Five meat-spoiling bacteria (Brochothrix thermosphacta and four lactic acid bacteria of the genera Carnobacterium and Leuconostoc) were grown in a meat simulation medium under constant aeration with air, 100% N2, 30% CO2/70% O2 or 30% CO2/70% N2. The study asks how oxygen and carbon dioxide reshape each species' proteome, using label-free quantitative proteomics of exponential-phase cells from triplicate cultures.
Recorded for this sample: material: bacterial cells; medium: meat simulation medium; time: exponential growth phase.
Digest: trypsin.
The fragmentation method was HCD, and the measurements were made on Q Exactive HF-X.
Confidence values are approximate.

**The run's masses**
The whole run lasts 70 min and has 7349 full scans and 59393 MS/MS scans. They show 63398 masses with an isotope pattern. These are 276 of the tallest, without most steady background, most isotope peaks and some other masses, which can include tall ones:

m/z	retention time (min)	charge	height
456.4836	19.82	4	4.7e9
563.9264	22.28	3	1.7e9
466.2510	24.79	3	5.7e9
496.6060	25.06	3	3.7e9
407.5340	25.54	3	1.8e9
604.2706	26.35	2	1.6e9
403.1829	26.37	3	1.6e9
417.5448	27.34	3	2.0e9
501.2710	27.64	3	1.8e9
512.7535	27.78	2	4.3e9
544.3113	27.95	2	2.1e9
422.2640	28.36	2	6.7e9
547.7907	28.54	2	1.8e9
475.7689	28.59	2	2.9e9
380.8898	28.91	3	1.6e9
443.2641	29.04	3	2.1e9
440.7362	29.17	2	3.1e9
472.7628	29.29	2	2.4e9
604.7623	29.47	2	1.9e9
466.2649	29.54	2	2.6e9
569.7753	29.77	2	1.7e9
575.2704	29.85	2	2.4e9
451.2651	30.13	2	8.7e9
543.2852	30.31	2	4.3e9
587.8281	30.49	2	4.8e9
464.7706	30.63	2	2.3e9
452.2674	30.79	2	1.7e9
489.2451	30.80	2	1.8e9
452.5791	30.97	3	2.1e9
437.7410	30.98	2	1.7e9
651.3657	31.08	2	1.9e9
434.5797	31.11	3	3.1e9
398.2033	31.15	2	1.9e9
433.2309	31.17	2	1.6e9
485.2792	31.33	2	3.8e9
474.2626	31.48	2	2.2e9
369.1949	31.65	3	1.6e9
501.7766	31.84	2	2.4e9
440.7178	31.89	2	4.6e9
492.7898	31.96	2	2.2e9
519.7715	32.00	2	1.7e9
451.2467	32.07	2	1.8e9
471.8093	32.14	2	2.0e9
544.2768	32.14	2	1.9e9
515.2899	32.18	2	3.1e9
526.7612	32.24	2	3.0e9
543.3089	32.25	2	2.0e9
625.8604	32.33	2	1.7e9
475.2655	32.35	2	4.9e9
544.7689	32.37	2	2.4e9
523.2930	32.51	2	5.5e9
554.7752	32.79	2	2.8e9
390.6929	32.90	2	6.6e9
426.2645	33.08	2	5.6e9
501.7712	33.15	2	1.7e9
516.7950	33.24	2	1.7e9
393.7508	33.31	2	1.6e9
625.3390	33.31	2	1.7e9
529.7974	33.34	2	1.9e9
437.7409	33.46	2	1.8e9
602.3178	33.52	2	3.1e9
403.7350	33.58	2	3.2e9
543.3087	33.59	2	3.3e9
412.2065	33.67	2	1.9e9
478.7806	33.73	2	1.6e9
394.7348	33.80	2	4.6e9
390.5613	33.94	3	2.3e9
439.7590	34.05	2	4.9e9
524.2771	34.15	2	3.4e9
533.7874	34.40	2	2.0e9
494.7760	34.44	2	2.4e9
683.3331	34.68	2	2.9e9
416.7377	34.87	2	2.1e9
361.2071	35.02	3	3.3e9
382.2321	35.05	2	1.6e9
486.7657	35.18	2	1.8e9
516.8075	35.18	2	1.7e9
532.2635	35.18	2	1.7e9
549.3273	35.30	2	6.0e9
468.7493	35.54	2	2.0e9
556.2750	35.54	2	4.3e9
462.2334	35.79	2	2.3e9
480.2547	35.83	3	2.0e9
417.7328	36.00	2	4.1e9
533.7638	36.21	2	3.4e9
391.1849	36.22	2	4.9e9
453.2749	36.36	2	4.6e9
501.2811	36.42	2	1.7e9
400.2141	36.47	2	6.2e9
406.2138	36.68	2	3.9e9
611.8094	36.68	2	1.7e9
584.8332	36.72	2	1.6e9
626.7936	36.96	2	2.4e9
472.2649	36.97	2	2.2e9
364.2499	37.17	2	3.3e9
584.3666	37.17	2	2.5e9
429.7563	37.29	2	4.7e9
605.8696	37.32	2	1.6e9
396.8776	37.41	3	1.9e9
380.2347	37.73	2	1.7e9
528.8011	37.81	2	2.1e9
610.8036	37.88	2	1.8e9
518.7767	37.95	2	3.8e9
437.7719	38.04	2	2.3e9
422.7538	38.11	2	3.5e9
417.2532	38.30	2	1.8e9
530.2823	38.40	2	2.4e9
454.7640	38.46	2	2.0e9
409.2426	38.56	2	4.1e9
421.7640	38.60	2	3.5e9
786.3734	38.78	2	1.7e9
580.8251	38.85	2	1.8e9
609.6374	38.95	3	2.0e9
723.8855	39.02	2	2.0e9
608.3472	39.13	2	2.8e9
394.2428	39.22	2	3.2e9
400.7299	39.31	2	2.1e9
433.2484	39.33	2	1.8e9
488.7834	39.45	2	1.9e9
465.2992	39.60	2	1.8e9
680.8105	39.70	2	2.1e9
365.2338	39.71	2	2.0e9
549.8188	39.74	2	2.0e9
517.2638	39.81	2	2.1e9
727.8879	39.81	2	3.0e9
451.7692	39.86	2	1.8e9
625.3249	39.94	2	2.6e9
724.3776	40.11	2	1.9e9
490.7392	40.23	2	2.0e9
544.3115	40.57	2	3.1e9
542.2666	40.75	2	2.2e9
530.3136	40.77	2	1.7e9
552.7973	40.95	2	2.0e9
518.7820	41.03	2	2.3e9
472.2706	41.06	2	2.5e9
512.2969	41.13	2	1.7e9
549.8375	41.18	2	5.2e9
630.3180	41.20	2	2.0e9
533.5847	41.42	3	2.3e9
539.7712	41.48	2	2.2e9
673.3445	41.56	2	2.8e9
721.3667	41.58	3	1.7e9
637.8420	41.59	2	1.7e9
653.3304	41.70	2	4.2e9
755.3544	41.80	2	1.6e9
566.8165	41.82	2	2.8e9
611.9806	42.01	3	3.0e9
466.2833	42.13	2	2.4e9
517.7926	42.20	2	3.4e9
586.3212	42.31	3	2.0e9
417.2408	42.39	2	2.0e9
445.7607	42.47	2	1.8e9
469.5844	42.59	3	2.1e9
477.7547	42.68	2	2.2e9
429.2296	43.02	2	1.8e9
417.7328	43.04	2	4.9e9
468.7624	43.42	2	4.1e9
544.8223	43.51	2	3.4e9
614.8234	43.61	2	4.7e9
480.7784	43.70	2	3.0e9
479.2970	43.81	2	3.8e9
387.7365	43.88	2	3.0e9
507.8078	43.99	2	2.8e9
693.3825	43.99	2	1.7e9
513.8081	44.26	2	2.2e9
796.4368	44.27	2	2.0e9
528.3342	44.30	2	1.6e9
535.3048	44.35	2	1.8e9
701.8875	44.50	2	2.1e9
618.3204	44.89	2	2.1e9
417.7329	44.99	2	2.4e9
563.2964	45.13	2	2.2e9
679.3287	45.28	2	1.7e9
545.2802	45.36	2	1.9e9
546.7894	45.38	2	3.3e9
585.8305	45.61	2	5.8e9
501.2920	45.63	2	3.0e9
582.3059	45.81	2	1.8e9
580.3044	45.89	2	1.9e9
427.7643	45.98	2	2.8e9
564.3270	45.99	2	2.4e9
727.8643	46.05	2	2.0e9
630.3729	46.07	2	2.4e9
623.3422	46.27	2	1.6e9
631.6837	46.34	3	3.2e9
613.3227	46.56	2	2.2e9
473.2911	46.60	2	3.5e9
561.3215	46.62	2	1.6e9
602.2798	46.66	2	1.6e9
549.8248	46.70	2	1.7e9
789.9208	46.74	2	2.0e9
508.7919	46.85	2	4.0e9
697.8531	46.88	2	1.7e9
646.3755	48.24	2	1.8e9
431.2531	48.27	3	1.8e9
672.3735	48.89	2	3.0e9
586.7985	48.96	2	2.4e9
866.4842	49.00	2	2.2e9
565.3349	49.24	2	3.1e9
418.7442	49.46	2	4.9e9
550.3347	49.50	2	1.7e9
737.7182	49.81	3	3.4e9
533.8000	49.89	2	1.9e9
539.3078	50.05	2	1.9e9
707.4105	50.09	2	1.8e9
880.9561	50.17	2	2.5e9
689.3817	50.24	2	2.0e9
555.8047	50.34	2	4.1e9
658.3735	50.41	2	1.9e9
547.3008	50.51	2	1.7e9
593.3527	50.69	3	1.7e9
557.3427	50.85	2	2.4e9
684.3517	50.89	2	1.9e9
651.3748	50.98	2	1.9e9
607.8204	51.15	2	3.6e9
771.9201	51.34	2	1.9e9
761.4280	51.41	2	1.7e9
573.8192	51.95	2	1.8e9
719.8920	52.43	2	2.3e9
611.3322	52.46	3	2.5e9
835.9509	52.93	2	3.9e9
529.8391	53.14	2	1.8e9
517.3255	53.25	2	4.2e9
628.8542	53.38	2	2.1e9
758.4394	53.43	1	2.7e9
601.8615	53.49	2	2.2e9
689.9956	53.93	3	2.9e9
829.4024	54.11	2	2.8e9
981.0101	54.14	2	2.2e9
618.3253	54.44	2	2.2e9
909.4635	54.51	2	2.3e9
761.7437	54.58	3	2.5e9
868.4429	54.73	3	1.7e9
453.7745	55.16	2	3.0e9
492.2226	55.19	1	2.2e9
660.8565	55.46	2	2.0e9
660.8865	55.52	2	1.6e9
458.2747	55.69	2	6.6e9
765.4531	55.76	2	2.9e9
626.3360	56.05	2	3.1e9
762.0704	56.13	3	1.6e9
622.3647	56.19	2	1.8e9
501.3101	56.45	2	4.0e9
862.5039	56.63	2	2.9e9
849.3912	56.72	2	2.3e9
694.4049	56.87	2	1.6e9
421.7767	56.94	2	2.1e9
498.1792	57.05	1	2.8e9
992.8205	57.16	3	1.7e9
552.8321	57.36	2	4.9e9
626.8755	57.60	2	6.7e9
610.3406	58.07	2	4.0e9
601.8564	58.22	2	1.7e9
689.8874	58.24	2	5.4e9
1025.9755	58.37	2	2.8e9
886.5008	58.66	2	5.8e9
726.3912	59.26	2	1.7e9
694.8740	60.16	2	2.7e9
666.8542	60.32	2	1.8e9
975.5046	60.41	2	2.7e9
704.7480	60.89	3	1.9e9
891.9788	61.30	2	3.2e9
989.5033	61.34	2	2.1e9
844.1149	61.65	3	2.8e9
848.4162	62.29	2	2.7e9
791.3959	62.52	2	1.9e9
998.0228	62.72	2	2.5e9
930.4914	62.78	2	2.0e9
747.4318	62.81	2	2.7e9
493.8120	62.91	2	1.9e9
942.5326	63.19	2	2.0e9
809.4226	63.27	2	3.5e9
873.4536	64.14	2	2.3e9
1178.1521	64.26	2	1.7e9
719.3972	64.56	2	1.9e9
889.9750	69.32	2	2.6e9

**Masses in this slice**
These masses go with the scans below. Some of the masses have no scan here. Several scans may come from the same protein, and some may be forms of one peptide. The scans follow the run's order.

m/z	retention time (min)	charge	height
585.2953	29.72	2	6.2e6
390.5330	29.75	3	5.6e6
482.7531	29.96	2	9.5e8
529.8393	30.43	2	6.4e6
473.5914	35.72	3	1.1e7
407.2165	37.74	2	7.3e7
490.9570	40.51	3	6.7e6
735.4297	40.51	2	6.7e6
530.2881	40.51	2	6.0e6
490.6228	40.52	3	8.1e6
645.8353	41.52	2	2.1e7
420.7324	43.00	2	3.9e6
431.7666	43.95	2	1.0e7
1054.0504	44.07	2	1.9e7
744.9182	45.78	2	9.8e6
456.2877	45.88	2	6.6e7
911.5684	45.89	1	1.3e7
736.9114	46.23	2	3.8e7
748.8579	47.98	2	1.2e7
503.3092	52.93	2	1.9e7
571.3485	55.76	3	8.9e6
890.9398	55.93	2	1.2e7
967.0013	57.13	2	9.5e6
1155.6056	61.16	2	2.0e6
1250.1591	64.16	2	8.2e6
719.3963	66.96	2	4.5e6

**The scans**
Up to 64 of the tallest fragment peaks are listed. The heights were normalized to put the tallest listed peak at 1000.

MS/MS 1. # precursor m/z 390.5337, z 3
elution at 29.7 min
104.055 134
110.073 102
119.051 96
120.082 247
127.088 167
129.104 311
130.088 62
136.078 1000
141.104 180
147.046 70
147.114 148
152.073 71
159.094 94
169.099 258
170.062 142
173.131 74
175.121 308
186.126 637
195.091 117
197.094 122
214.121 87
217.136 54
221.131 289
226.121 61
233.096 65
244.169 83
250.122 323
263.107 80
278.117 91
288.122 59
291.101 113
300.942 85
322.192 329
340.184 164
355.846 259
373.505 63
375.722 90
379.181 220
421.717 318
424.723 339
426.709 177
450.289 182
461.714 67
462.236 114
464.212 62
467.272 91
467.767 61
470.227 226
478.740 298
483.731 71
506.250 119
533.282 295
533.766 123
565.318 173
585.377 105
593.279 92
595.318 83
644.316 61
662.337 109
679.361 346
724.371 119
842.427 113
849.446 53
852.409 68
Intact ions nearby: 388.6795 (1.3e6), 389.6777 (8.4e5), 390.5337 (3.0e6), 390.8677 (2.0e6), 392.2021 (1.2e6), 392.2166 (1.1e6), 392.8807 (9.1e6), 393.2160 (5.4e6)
Ranking:
1. NVNYNDKFR, very strong, 99%
Fragment matches: imm F at 120.082, imm Y at 136.078, y1 at 175.121, a2 at 186.126, b2-NH3 at 197.094, b2 at 214.121, y3-NH3++ at 217.136, int. NY-CO at 250.122, int. NY at 278.117, y2 at 322.192, y5++ at 340.184, y6++ at 421.717, y3 at 450.289, y7-NH3++ at 470.227, y7++ at 478.740, y4 at 565.318, y5-NH3 at 662.337, y5 at 679.361, y6 at 842.427

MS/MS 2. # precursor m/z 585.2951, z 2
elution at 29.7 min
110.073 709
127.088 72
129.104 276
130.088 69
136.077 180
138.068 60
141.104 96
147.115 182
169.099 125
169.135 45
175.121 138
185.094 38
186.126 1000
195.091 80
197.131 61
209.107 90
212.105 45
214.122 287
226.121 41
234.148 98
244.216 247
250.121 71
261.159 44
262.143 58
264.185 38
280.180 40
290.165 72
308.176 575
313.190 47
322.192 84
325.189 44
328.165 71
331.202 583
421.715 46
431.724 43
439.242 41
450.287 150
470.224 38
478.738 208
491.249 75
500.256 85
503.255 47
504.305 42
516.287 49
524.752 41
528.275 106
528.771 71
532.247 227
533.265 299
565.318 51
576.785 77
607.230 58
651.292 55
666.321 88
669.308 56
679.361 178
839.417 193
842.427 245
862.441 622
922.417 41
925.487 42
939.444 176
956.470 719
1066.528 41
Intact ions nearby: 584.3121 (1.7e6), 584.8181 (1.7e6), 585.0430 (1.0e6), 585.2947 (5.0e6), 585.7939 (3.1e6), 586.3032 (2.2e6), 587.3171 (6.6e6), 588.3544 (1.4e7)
Same neutral mass as scan 1, at another charge and at about the same time. Recurring here: that scan's y1, y2, y3, y4, y5, y6, y6++ and y7++.
Ranking:
1. NVNYNDKFR, very strong, 99%
Fragment matches: imm Y at 136.077, y1 at 175.121, a2 at 186.126, b2 at 214.122, y2 at 322.192, b3 at 328.165, y6++ at 421.715, y3 at 450.287, y7-NH3++ at 470.224, y7++ at 478.738, y8++ at 528.275, y4 at 565.318, prec-NH3++ at 576.785, y5 at 679.361, y6 at 842.427, y7-NH3 at 939.444, y7 at 956.470

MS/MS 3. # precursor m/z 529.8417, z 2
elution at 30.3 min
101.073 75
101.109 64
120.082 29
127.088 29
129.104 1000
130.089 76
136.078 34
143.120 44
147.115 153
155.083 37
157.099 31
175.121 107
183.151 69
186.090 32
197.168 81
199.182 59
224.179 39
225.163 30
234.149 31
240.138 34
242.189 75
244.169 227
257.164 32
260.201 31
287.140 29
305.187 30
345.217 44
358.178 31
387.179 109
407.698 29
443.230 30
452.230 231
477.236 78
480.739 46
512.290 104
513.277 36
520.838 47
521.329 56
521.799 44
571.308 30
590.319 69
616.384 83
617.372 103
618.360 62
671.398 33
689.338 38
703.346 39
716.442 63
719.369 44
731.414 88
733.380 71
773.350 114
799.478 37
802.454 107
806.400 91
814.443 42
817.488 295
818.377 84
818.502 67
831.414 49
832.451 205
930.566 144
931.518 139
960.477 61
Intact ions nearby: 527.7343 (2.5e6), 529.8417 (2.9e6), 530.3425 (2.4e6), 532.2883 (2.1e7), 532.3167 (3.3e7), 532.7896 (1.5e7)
Ranking:
1. KLTVTQQIK, very strong, 99%
Fragment matches: imm Q at 101.073, a1 at 101.109, y1-H2O at 129.104, y1-NH3 at 130.089, y1 at 147.115, b2-H2O at 224.179, b2-NH3 at 225.163, b2 at 242.189, y2 at 260.201, int. TQQ at 358.178, prec-H2O++ at 520.838, prec-NH3++ at 521.329, y5 at 617.372, y6 at 716.442, b7 at 799.478, y7 at 817.488, y8 at 930.566

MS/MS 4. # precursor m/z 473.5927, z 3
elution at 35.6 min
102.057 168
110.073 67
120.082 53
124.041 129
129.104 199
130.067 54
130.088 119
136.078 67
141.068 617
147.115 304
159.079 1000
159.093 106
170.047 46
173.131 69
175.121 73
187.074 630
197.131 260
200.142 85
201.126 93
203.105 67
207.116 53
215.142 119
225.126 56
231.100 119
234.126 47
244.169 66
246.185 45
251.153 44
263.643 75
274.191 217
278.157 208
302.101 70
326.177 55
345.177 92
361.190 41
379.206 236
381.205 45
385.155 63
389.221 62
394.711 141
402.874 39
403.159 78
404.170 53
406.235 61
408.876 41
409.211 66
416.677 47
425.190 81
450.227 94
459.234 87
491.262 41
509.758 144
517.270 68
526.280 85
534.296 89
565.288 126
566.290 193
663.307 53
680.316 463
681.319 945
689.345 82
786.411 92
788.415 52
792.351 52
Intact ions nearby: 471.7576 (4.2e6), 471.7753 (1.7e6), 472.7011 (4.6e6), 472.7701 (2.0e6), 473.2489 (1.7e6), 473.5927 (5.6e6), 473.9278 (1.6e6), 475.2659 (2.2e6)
Ranking:
1. KNLSLDDVQASTK, strong, 90%
Fragment matches: y1-NH3 at 130.088, y1 at 147.115, y3-H2O++ at 159.093, y4 at 406.235, y5-NH3 at 517.270, y5 at 534.296, b7 at 786.411

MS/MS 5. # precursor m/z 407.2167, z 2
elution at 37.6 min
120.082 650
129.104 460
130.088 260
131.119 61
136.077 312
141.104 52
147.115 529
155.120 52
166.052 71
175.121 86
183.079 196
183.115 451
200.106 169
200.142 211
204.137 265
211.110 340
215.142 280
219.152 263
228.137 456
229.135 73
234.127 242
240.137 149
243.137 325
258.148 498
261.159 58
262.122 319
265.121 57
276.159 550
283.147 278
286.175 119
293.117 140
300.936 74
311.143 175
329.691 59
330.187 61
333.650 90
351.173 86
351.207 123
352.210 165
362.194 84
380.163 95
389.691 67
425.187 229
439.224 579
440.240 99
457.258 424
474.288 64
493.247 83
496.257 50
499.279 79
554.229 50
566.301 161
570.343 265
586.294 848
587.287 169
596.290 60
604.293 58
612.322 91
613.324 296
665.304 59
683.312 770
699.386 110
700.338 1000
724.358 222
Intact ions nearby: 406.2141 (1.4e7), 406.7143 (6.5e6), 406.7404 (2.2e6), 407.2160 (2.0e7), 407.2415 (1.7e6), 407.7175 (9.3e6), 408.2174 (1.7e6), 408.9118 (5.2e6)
Ranking: unknown

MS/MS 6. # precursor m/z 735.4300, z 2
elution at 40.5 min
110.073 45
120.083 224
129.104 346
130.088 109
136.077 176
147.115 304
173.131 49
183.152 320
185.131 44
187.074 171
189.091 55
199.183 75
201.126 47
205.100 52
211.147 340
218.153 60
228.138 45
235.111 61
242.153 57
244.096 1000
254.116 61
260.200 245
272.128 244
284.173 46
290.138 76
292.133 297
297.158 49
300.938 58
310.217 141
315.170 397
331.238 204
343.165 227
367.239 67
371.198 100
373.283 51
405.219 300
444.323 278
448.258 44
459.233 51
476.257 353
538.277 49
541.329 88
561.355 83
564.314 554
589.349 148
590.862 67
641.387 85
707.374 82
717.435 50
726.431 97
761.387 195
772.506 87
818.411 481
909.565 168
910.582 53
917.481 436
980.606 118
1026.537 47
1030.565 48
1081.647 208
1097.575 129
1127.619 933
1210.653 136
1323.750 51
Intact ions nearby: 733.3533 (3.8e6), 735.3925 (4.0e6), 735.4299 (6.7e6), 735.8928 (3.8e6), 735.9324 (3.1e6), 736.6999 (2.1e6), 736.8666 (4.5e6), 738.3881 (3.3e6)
Ranking:
1. STTVTAHTNIALIK, very strong, 99%
Fragment matches: imm H at 110.073, y1-H2O at 129.104, y1-NH3 at 130.088, y1 at 147.115, b2 at 189.091, y2 at 260.200, b3-H2O at 272.128, b3 at 290.138, b4-H2O at 371.198, y3 at 373.283, y4 at 444.323, y10++ at 541.329, y11++ at 590.862, y12++ at 641.387, prec-H2O++ at 726.431, y7 at 772.506, y8 at 909.565, y9 at 980.606, b10 at 1026.537, y10 at 1081.647, b11 at 1097.575, b12 at 1210.653, b13 at 1323.750

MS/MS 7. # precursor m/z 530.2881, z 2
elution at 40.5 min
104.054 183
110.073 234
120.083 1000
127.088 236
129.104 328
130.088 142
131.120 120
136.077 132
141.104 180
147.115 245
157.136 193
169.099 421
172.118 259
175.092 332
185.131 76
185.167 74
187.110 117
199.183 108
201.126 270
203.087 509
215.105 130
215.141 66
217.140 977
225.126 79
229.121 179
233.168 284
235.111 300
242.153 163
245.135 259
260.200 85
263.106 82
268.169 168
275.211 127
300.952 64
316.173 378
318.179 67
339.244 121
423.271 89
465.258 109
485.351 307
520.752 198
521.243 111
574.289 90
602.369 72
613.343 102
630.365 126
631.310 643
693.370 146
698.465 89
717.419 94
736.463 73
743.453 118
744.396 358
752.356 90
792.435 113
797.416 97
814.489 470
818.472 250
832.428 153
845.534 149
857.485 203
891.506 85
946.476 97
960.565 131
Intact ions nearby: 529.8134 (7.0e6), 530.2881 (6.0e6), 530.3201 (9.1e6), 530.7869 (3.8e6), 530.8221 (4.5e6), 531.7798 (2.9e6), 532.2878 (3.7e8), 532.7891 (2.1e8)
Ranking:
1. AMLLGGGPTDK, very strong, 99%
Fragment matches: imm M at 104.054, y1-H2O at 129.104, y1-NH3 at 130.088, y1 at 147.115, a2 at 175.092, b2 at 203.087, b3 at 316.173, y6 at 574.289, y7 at 631.310, y8 at 744.396, y9 at 857.485

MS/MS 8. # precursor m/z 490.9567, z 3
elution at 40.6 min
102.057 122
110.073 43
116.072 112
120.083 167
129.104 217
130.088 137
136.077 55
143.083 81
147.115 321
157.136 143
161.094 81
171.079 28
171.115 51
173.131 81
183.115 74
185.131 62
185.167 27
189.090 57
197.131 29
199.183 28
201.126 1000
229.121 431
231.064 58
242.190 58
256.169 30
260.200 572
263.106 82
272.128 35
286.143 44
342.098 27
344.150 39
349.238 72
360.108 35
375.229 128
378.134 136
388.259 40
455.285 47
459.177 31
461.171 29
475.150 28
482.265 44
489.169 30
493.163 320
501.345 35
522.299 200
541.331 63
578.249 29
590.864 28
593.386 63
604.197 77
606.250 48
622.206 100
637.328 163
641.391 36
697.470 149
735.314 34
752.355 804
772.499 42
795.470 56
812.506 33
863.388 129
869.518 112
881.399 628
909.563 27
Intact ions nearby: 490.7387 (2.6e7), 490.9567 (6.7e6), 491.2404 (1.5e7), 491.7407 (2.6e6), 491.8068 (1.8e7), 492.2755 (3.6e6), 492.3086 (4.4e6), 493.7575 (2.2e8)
Ranking:
1. STTVTAHTNIALIK isolated at M+1, very strong, 99%
Fragment matches: imm H at 110.073, y1-H2O at 129.104, y1-NH3 at 130.088, y1 at 147.115, a2 at 161.094, b2-H2O at 171.079, b2 at 189.090, y2-H2O at 242.190, y2 at 260.200, b3-H2O at 272.128, y8++ at 455.285, y10++ at 541.331, y11++ at 590.864, y12++ at 641.391, y7 at 772.499, y8 at 909.563

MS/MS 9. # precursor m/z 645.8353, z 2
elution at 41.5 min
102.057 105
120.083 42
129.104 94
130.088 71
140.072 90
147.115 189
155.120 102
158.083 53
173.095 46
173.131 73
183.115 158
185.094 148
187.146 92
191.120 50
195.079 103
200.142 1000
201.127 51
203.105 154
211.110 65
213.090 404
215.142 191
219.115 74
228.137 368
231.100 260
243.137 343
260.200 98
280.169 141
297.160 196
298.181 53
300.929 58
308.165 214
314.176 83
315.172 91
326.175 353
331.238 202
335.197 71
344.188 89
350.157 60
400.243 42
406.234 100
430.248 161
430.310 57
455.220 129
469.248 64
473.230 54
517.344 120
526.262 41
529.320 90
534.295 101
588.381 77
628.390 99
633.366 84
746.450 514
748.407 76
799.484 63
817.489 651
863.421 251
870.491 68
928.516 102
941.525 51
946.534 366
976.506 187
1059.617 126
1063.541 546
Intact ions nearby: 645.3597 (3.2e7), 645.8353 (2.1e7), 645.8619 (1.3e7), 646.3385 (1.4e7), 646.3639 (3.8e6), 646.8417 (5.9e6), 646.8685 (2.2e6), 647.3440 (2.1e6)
Against scan 4, the neutral mass is about 128.10 Da lighter. The peaks in common include that scan's y1, y4 and y5.
Ranking:
1. NLSLDDVQASTK, strong, 90%
Fragment matches: y1-H2O at 129.104, y1-NH3 at 130.088, y1 at 147.115, a2 at 200.142, b2-NH3 at 211.110, b2 at 228.137, b3-H2O at 297.160, b3 at 315.172, y3 at 335.197, y4 at 406.234, b5-NH3 at 526.262, y5 at 534.295, y6 at 633.366, y8 at 863.421, y9 at 976.506, y10 at 1063.541
Likely also present: ETLEATGASVALK, charge 2, m/z 645.36; its peaks: b2 at 231.100, y2 at 260.200, y3 at 331.238, b3 at 344.188, y4 at 430.310, b4 at 473.230, y5 at 517.344, y6 at 588.381, y8 at 746.450, y9 at 817.489, y10 at 946.534, y11 at 1059.617

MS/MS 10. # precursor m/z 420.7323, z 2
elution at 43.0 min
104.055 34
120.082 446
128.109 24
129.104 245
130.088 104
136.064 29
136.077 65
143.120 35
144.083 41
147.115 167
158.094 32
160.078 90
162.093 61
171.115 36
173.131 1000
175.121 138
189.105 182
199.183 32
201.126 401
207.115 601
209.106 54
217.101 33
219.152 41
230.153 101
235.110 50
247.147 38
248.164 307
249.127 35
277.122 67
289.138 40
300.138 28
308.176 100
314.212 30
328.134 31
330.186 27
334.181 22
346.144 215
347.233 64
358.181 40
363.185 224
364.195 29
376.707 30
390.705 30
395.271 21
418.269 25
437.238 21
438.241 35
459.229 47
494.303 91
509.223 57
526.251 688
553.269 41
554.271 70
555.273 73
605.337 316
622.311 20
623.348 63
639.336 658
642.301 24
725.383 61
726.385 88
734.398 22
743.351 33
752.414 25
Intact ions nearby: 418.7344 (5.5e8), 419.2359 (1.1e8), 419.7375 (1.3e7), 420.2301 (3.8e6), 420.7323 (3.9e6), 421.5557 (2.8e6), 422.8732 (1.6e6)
Ranking:
1. SLIYGMR isolated at M+1, very strong, 98%
Fragment matches: imm M at 104.055, imm Y at 136.077, y1-NH3 at 158.094, a2 at 173.131, y1 at 175.121, b2 at 201.126, y2-NH3 at 289.138, b3 at 314.212, int. IYG at 334.181, y3 at 363.185, y4-NH3 at 509.223, y4 at 526.251, y5-NH3 at 622.311, y5 at 639.336

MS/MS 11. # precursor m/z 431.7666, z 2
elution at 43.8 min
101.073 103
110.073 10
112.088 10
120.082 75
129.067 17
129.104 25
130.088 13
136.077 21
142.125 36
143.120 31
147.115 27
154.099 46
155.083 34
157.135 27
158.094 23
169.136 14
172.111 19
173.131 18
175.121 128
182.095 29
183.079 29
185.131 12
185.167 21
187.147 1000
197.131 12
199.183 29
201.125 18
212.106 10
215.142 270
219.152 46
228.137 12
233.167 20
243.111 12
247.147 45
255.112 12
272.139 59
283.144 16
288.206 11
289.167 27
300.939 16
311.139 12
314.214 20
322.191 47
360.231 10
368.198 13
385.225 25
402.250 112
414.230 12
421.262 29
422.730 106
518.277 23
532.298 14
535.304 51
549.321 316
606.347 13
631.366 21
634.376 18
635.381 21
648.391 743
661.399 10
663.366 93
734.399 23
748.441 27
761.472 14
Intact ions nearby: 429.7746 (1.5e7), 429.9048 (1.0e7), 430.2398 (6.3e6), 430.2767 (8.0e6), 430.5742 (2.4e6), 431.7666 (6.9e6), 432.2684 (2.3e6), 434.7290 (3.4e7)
Ranking:
1. TIVFINR, very strong, 99%
Fragment matches: imm R-NH3 at 112.088, imm F at 120.082, y1-NH3 at 158.094, y1 at 175.121, a2 at 187.147, b2-H2O at 197.131, b2 at 215.142, int. VF-CO at 219.152, int. IN at 228.137, int. VF at 247.147, y2-NH3 at 272.139, y2 at 289.167, b3 at 314.214, int. IVF at 360.231, y3-NH3 at 385.225, y3 at 402.250, y4-NH3 at 532.298, y4 at 549.321, y5-NH3 at 631.366, y5 at 648.391, y6 at 761.472

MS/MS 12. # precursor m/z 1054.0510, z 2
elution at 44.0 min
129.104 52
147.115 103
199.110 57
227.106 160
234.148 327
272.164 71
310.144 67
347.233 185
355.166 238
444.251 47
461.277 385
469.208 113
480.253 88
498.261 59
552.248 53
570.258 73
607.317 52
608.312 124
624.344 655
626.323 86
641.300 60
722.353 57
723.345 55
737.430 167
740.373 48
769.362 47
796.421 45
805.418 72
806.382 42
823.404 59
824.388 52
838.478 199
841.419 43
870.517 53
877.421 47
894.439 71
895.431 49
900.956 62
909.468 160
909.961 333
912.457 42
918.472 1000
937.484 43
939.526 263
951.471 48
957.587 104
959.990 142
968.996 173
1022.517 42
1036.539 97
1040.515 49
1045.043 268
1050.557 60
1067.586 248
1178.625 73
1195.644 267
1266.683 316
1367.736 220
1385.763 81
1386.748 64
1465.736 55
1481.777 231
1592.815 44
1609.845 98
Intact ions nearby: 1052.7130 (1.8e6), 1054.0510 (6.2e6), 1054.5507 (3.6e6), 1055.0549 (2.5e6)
Ranking:
1. LGTPEQNTAQQTTIYNLSK, very strong, 98%
Fragment matches: y1-H2O at 129.104, y1 at 147.115, int. TP at 199.110, int. PE at 227.106, y2 at 234.148, b3 at 272.164, y3 at 347.233, int. PEQ at 355.166, y4-NH3 at 444.251, y4 at 461.277, int. PEQN at 469.208, b5-H2O at 480.253, b5 at 498.261, int. PEQNT at 570.258, y5-NH3 at 607.317, b6-H2O at 608.312, y5 at 624.344, b6 at 626.323, int. PEQNTA at 641.300, b7-H2O at 722.353, b7-NH3 at 723.345, y6 at 737.430, b7 at 740.373, y14-H2O++ at 796.421, y14++ at 805.418, b8-H2O at 823.404, b8-NH3 at 824.388, y7 at 838.478, b8 at 841.419, b9-H2O at 894.439, b9-NH3 at 895.431, y16-H2O++ at 909.468, y16-NH3++ at 909.961, b9 at 912.457, y16++ at 918.472, y8 at 939.526, y17-H2O++ at 959.990, y17++ at 968.996, b10 at 1040.515, prec-H2O++ at 1045.043, y9-NH3 at 1050.557, y9 at 1067.586, y10-NH3 at 1178.625, y10 at 1195.644, y11 at 1266.683, y12 at 1367.736, b14-H2O at 1465.736, y13 at 1481.777, y14-NH3 at 1592.815, y14 at 1609.845

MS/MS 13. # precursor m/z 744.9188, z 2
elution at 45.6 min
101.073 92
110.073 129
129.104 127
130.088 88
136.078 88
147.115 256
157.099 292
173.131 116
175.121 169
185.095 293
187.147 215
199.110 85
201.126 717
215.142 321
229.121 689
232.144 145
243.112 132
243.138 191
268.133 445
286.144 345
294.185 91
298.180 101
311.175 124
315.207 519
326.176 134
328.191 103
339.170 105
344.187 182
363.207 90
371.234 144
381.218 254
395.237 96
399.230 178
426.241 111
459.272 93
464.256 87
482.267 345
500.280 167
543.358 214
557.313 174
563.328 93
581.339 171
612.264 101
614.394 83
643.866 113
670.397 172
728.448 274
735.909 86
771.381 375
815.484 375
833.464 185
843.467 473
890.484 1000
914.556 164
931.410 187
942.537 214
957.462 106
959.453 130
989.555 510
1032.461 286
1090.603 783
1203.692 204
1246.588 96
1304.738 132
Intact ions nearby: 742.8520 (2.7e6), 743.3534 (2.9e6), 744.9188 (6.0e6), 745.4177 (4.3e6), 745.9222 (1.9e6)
Ranking:
1. SPTLTVGYLNQPAK, very strong, 99%
Fragment matches: imm Q at 101.073, y1-H2O at 129.104, y1-NH3 at 130.088, imm Y at 136.078, y1 at 147.115, a2 at 157.099, b2 at 185.095, int. TL-CO at 187.147, int. PT at 199.110, y2-NH3 at 201.126, int. TL at 215.142, int. NQ at 243.112, b3-H2O at 268.133, b3 at 286.144, y3-NH3 at 298.180, y3 at 315.207, a4 at 371.234, b4-H2O at 381.218, b4 at 399.230, y4-NH3 at 426.241, b5-H2O at 482.267, b5 at 500.280, y5 at 557.313, b6-H2O at 581.339, y12-H2O++ at 643.866, y6 at 670.397, prec-H2O++ at 735.909, y7 at 833.464, y8 at 890.484, y9 at 989.555, y10 at 1090.603, y11 at 1203.692, y12 at 1304.738
Likely also present: MADEEVSGLVAVNR, charge 2, m/z 745.38; its peaks: y1 at 175.121, y4 at 459.272, y7 at 728.448, y8 at 815.484, y9 at 914.556

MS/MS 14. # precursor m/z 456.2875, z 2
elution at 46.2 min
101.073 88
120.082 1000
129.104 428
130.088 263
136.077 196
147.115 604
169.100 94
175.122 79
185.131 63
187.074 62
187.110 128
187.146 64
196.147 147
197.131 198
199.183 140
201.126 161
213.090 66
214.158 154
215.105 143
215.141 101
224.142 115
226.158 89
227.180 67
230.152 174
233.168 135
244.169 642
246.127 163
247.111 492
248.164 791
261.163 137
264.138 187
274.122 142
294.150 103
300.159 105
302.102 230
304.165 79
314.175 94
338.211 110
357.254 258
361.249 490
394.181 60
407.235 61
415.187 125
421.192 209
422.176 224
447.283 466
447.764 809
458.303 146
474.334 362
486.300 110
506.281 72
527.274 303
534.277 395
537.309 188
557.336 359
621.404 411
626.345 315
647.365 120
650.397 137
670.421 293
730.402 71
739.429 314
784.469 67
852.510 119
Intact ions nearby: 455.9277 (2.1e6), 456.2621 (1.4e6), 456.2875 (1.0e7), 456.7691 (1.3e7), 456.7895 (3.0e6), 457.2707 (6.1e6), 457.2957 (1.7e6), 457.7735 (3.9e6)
Ranking:
1. QLLAELPK, very strong, 99%
Fragment matches: a1 at 101.073, y1-H2O at 129.104, y1-NH3 at 130.088, y1 at 147.115, a2 at 214.158, b2-H2O at 224.142, y2-H2O at 226.158, y2 at 244.169, int. LAE at 314.175, b3-NH3 at 338.211, y3 at 357.254, prec-H2O++ at 447.283, y4 at 486.300, b5-H2O at 537.309, y5 at 557.336, b6-H2O at 650.397, y6 at 670.421
Likely also present: VDADLIIVGAHSR, charge 3, m/z 455.93; its peaks: y1 at 175.122, b2 at 215.105, y5 at 527.274, y6 at 626.345, y7 at 739.429, y8 at 852.510

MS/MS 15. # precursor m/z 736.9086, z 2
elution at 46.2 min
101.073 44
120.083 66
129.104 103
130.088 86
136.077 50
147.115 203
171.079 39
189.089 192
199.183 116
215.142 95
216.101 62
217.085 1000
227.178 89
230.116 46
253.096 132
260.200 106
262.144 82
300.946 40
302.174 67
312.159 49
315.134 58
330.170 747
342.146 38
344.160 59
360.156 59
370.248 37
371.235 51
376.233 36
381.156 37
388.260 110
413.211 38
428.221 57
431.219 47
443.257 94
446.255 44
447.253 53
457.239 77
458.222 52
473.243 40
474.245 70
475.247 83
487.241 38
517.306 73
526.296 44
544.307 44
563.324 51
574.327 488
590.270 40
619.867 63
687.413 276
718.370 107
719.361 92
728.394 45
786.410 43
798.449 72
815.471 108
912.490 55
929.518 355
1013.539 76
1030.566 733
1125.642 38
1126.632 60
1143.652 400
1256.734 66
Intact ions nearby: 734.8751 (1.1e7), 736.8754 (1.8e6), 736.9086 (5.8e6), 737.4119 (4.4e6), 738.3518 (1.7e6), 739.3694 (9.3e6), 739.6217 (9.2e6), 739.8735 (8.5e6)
Ranking:
1. SEILTNQIGEQLK, very strong, 99%
Fragment matches: imm Q at 101.073, y1-H2O at 129.104, y1-NH3 at 130.088, y1 at 147.115, a2 at 189.089, int. IL-CO at 199.183, int. LT at 215.142, int. TN at 216.101, b2 at 217.085, int. IL at 227.178, y2 at 260.200, a3 at 302.174, b3-H2O at 312.159, int. GEQ at 315.134, b3 at 330.170, int. TNQ at 344.160, y3-H2O at 370.248, y3-NH3 at 371.235, y3 at 388.260, int. QIGE at 428.221, b4 at 443.257, y4 at 517.306, b5-H2O at 526.296, b5 at 544.307, y10-H2O++ at 563.324, y5 at 574.327, y11-H2O++ at 619.867, y6 at 687.413, prec-NH3++ at 728.394, b7 at 786.410, y7-NH3 at 798.449, y7 at 815.471, y8-NH3 at 912.490, y8 at 929.518, y9-NH3 at 1013.539, y9 at 1030.566, y10-H2O at 1125.642, y10-NH3 at 1126.632, y10 at 1143.652, y11 at 1256.734

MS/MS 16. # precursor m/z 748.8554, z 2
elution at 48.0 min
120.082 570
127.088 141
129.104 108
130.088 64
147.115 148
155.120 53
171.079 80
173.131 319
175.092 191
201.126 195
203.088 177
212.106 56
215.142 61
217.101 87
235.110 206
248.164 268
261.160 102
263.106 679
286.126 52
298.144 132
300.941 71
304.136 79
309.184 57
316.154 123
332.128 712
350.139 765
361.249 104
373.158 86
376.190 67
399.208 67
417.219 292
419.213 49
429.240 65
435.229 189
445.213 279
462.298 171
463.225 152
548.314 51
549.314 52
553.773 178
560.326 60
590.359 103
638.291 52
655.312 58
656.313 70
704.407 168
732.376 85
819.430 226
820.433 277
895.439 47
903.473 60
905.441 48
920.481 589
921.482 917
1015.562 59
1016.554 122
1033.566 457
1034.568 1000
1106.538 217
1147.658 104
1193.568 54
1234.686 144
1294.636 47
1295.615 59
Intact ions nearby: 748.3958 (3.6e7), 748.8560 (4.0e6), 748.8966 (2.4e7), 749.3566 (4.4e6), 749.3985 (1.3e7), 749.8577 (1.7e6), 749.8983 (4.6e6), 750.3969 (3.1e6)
Ranking:
1. AMTSPNYGDWLNK, strong, 90%
Fragment matches: y1-H2O at 129.104, y1-NH3 at 130.088, y1 at 147.115, a2 at 175.092, b2 at 203.088, y2 at 261.160, b3-H2O at 286.126, b3 at 304.136, b4-H2O at 373.158, y9++ at 553.773, y4 at 560.326, y6 at 732.376, y7 at 895.439, y9 at 1106.538, y10 at 1193.568
Likely also present: FDSILTDNGATITK, charge 2, m/z 748.40; its peaks: y2 at 248.164, b2 at 263.106, b3 at 350.139, y3 at 361.249, y4 at 462.298, b4 at 463.225, y6 at 590.359, y7 at 704.407, y8 at 819.430, y9 at 920.481, y10 at 1033.566

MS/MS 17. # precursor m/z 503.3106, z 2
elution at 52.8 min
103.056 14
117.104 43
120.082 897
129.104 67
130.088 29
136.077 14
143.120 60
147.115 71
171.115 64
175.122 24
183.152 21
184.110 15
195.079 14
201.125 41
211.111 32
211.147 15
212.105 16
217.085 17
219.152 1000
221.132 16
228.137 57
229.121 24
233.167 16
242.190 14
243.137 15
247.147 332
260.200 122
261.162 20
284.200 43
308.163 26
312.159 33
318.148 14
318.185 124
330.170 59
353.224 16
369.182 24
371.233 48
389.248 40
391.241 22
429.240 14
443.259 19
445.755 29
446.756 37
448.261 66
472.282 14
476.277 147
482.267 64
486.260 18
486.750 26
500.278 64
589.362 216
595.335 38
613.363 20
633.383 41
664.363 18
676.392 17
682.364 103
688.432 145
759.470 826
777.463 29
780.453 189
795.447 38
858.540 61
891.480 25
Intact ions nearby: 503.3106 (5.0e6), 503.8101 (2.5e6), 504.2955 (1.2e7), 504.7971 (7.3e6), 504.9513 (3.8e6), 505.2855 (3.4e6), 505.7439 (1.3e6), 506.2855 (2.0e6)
Ranking:
1. FVAVLSELK, very strong, 99%
Fragment matches: imm F at 120.082, y1-H2O at 129.104, y1-NH3 at 130.088, int. VA-CO at 143.120, y1 at 147.115, int. VA at 171.115, int. LS at 201.125, int. SE at 217.085, a2 at 219.152, y2-H2O at 242.190, int. EL at 243.137, b2 at 247.147, y2 at 260.200, int. AVL at 284.200, int. LSE-H2O at 312.159, b3 at 318.185, int. LSE at 330.170, y3-H2O at 371.233, y3 at 389.248, int. VLSE at 429.240, y4 at 476.277, y5 at 589.362, y6 at 688.432, y7 at 759.470, y8 at 858.540
Likely also present: NPLSFGPFK, charge 2, m/z 503.78; its peaks: b2 at 212.105, y3 at 391.241, y4 at 448.261, y6 at 682.364, y7 at 795.447

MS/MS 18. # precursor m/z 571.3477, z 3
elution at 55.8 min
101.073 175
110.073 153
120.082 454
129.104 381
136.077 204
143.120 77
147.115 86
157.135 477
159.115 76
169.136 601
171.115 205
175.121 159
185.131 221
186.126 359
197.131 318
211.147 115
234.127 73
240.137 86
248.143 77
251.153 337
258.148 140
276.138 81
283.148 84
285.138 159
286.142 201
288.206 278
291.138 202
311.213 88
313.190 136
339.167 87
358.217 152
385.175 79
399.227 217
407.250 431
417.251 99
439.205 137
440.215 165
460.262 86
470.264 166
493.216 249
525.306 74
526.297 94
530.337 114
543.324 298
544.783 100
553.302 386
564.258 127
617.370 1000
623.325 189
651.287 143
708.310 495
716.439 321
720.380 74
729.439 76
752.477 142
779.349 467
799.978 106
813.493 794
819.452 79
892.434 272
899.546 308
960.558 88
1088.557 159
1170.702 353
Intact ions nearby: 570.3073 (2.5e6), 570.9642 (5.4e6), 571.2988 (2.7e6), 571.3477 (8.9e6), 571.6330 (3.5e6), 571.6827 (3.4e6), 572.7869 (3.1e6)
Ranking:
1. LGSVGKPLFPVSIEIR, very strong, 99%
Fragment matches: imm F at 120.082, a2 at 143.120, b2 at 171.115, y1 at 175.121, b3-H2O at 240.137, b3 at 258.148, y2 at 288.206, int. PLF at 358.217, y7++ at 407.250, y3 at 417.251, b6-NH3 at 525.306, int. PVSIE at 526.297, y4 at 530.337, y5 at 617.370, y6 at 716.439, b8 at 752.477, y15++ at 799.978, y7 at 813.493, b9 at 899.546, y8 at 960.558, y10 at 1170.702

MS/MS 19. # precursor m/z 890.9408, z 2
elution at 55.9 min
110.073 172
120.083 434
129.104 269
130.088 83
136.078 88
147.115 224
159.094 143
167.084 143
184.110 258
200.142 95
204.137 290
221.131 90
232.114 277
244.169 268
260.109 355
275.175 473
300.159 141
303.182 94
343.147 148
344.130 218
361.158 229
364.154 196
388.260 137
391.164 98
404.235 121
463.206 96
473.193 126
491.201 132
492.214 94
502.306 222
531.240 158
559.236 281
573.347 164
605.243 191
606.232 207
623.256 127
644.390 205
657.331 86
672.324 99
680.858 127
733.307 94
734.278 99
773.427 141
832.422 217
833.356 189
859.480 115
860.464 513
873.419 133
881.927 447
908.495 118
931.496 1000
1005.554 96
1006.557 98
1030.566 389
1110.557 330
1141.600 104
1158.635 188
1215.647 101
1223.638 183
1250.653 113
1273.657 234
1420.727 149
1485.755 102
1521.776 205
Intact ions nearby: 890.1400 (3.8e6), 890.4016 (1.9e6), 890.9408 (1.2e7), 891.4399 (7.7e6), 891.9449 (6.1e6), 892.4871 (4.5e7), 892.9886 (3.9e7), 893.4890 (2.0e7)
Ranking:
1. QMTFDQVASEAANIAGK, very strong, 99%
Fragment matches: imm F at 120.083, y1-H2O at 129.104, y1-NH3 at 130.088, y1 at 147.115, y2 at 204.137, a2 at 232.114, b2 at 260.109, y3 at 275.175, b3-H2O at 343.147, b3-NH3 at 344.130, b3 at 361.158, int. TFD at 364.154, y4 at 388.260, int. FDQ at 391.164, b4-NH3 at 491.201, int. TFDQ at 492.214, y5 at 502.306, y6 at 573.347, b5-H2O at 605.243, b5-NH3 at 606.232, b5 at 623.256, b6-H2O at 733.307, y8 at 773.427, b7-NH3 at 833.356, y9 at 860.464, y10 at 931.496, y11 at 1030.566, y12-NH3 at 1141.600, y12 at 1158.635, y13 at 1273.657, y14 at 1420.727, y15 at 1521.776

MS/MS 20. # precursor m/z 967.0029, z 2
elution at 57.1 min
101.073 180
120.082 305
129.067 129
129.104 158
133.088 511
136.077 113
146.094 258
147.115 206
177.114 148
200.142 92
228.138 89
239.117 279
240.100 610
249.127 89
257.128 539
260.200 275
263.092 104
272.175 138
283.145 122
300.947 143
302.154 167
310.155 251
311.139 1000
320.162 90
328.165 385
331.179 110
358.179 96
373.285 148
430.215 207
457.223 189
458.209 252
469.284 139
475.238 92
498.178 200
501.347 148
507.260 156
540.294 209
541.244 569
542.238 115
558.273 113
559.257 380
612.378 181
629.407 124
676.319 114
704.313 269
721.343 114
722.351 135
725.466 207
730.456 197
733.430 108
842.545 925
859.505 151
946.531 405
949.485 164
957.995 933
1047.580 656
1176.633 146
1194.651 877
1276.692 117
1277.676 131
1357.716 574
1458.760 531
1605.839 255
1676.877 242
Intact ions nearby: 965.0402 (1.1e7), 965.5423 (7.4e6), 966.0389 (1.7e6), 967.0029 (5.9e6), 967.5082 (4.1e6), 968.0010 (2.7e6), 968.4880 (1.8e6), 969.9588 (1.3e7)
Ranking:
1. QQAFTYFTSETQQILK, very strong, 99%
Fragment matches: a1 at 101.073, imm F at 120.082, y1-H2O at 129.104, imm Y at 136.077, y1 at 147.115, b2-H2O at 239.117, b2-NH3 at 240.100, int. FT at 249.127, b2 at 257.128, y2 at 260.200, int. AFT-H2O at 302.154, b3-H2O at 310.155, b3-NH3 at 311.139, int. AFT at 320.162, b3 at 328.165, int. TQQ at 358.179, y3 at 373.285, b4-H2O at 457.223, b4-NH3 at 458.209, b4 at 475.238, y4 at 501.347, b5-H2O at 558.273, b5-NH3 at 559.257, y5-NH3 at 612.378, y5 at 629.407, b6-H2O at 721.343, y6 at 730.456, y7 at 859.505, y8 at 946.531, prec-H2O++ at 957.995, y9 at 1047.580, y10-H2O at 1176.633, y10 at 1194.651, y11 at 1357.716, y12 at 1458.760, y13 at 1605.839, y14 at 1676.877

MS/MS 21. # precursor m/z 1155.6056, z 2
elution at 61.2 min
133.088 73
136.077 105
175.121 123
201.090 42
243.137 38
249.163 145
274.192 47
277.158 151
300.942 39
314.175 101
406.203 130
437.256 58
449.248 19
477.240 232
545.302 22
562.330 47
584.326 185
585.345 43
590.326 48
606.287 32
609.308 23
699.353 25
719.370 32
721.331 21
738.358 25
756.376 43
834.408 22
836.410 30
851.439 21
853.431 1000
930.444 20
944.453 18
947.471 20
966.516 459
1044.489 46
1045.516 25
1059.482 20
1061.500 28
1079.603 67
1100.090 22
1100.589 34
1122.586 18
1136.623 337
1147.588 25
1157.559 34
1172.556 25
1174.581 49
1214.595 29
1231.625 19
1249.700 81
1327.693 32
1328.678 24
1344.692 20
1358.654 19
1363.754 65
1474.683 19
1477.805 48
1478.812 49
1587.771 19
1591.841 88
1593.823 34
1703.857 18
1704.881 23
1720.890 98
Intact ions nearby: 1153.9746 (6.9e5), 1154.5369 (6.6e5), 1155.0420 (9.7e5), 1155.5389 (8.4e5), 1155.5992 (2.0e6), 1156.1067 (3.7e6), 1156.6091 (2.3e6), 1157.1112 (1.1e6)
Ranking:
1. YLEAIENNNLGILPGDFYVR, very strong, 99%
Fragment matches: imm Y at 136.077, y1 at 175.121, int. EA at 201.090, int. LE at 243.137, a2 at 249.163, y2 at 274.192, b2 at 277.158, int. LEA at 314.175, b3 at 406.203, y3 at 437.256, a4 at 449.248, b4 at 477.240, a5 at 562.330, y4 at 584.326, b5 at 590.326, y5 at 699.353, b6 at 719.370, y6 at 756.376, y7-NH3 at 836.410, y7 at 853.431, y8 at 966.516, b9 at 1061.500, y9 at 1079.603, y10 at 1136.623, b10-NH3 at 1157.559, b10 at 1174.581, y11 at 1249.700, b12 at 1344.692, y12 at 1363.754, y13 at 1477.805, y13 isotope at 1478.812, y14 at 1591.841, y15-NH3 at 1703.857, y15 at 1720.890

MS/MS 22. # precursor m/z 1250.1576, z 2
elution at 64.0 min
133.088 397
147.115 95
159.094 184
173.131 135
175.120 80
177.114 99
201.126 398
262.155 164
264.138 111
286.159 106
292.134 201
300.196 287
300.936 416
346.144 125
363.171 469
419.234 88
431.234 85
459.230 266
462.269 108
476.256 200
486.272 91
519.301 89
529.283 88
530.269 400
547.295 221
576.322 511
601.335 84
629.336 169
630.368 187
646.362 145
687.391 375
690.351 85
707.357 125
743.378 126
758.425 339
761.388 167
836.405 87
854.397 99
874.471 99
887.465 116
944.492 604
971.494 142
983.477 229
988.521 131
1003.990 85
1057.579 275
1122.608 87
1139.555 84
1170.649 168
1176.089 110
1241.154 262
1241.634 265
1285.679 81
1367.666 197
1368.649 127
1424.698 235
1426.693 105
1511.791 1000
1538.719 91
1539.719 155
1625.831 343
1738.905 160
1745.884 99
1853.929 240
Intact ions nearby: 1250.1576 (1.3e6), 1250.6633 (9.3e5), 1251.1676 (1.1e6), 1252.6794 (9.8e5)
Ranking:
1. QYALAVDLNPEDLLGEAGPASISR, very strong, 99%
Fragment matches: int. SI-CO at 173.131, y1 at 175.120, int. SI at 201.126, y2 at 262.155, a2 at 264.138, b2 at 292.134, b3-NH3 at 346.144, b3 at 363.171, int. YALA at 419.234, b4-NH3 at 459.230, y4 at 462.269, b4 at 476.256, a5 at 519.301, b5-H2O at 529.283, b5-NH3 at 530.269, b5 at 547.295, b6-NH3 at 629.336, y6 at 630.368, b6 at 646.362, y7 at 687.391, b7-H2O at 743.378, y8 at 758.425, b7 at 761.388, b8 at 874.471, y9 at 887.465, y10 at 944.492, b9-NH3 at 971.494, b9 at 988.521, y11 at 1057.579, y12 at 1170.649, prec-H2O++ at 1241.154, prec-NH3++ at 1241.634, y13 at 1285.679, b13-H2O at 1424.698, y15 at 1511.791, y16 at 1625.831, y17 at 1738.905, y18 at 1853.929

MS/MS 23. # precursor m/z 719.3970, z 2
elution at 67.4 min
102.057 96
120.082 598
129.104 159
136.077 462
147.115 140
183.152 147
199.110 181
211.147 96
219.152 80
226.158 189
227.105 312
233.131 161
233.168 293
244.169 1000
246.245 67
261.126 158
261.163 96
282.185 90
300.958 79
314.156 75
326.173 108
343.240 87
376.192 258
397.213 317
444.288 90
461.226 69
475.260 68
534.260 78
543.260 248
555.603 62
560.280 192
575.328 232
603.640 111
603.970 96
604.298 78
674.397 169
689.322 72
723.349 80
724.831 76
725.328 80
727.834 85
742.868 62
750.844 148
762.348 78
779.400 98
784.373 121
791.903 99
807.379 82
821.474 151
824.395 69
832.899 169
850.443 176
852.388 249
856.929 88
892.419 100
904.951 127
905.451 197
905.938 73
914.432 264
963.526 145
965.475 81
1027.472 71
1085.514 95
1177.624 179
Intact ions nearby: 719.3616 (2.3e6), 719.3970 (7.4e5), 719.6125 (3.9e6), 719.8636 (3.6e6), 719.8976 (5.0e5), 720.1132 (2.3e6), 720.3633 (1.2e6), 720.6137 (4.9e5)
Ranking: unassigned

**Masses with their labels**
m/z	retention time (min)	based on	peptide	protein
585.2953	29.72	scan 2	NVNYNDKFR	menE
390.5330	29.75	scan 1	NVNYNDKFR	menE
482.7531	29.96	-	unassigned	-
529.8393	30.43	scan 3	KLTVTQQIK	menE
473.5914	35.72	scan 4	KNLSLDDVQASTK	Transcriptional regulator in cluster with unspecified monosaccharide ABC transport system (A0ABP2B5E2)
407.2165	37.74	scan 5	unassigned	-
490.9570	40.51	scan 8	STTVTAHTNIALIK isolated at M+1	mvaD
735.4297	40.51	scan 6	STTVTAHTNIALIK	mvaD
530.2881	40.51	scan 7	AMLLGGGPTDK	menE
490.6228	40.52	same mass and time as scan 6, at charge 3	STTVTAHTNIALIK	mvaD
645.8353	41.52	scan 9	NLSLDDVQASTK	Transcriptional regulator in cluster with unspecified monosaccharide ABC transport system (A0ABP2B5E2)
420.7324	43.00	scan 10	SLIYGMR isolated at M+1	menE
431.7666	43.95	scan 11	TIVFINR	menE
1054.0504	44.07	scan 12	LGTPEQNTAQQTTIYNLSK	Transcriptional regulator in cluster with unspecified monosaccharide ABC transport system (A0ABP2B5E2)
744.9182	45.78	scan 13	SPTLTVGYLNQPAK	menE
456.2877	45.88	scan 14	QLLAELPK	menE
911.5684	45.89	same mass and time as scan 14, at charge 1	QLLAELPK	menE
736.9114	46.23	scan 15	SEILTNQIGEQLK	Transcriptional regulator in cluster with unspecified monosaccharide ABC transport system (A0ABP2B5E2)
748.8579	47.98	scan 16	AMTSPNYGDWLNK	mvaD
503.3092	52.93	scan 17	FVAVLSELK	menE
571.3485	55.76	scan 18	LGSVGKPLFPVSIEIR	menE
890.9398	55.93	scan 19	QMTFDQVASEAANIAGK	menE
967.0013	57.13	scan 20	QQAFTYFTSETQQILK	mvaD
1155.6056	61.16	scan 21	YLEAIENNNLGILPGDFYVR	Transcriptional regulator in cluster with unspecified monosaccharide ABC transport system (A0ABP2B5E2)
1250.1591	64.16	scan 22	QYALAVDLNPEDLLGEAGPASISR	Transcriptional regulator in cluster with unspecified monosaccharide ABC transport system (A0ABP2B5E2)
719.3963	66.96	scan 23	unassigned	-

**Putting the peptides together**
- Scans 1, 2, 3, 7, 10, 11, 13, 14, 17, 18 and 19: 10 peptides of 2-succinylbenzoate--CoA ligase (menE, A0ABM9V513). These scans cover residues 24-40, 74-80, 108-116, 197-203, 236-263, 301-316, 332-345 and 468-476 of its 479 residues.
- Scans 4, 9, 12, 15, 21 and 22: 6 peptides of Transcriptional regulator in cluster with unspecified monosaccharide ABC transport system (C122C_0474, A0ABP2B5E2). These scans cover residues 2-14, 20-32, 37-56, 61-84 and 189-207 of its 292 residues.
- Scans 6, 8, 16 and 20: 3 peptides of diphosphomevalonate decarboxylase (mvaD, A0A9Q3SYD6). These scans cover residues 2-15, 190-202 and 242-257 of its 316 residues.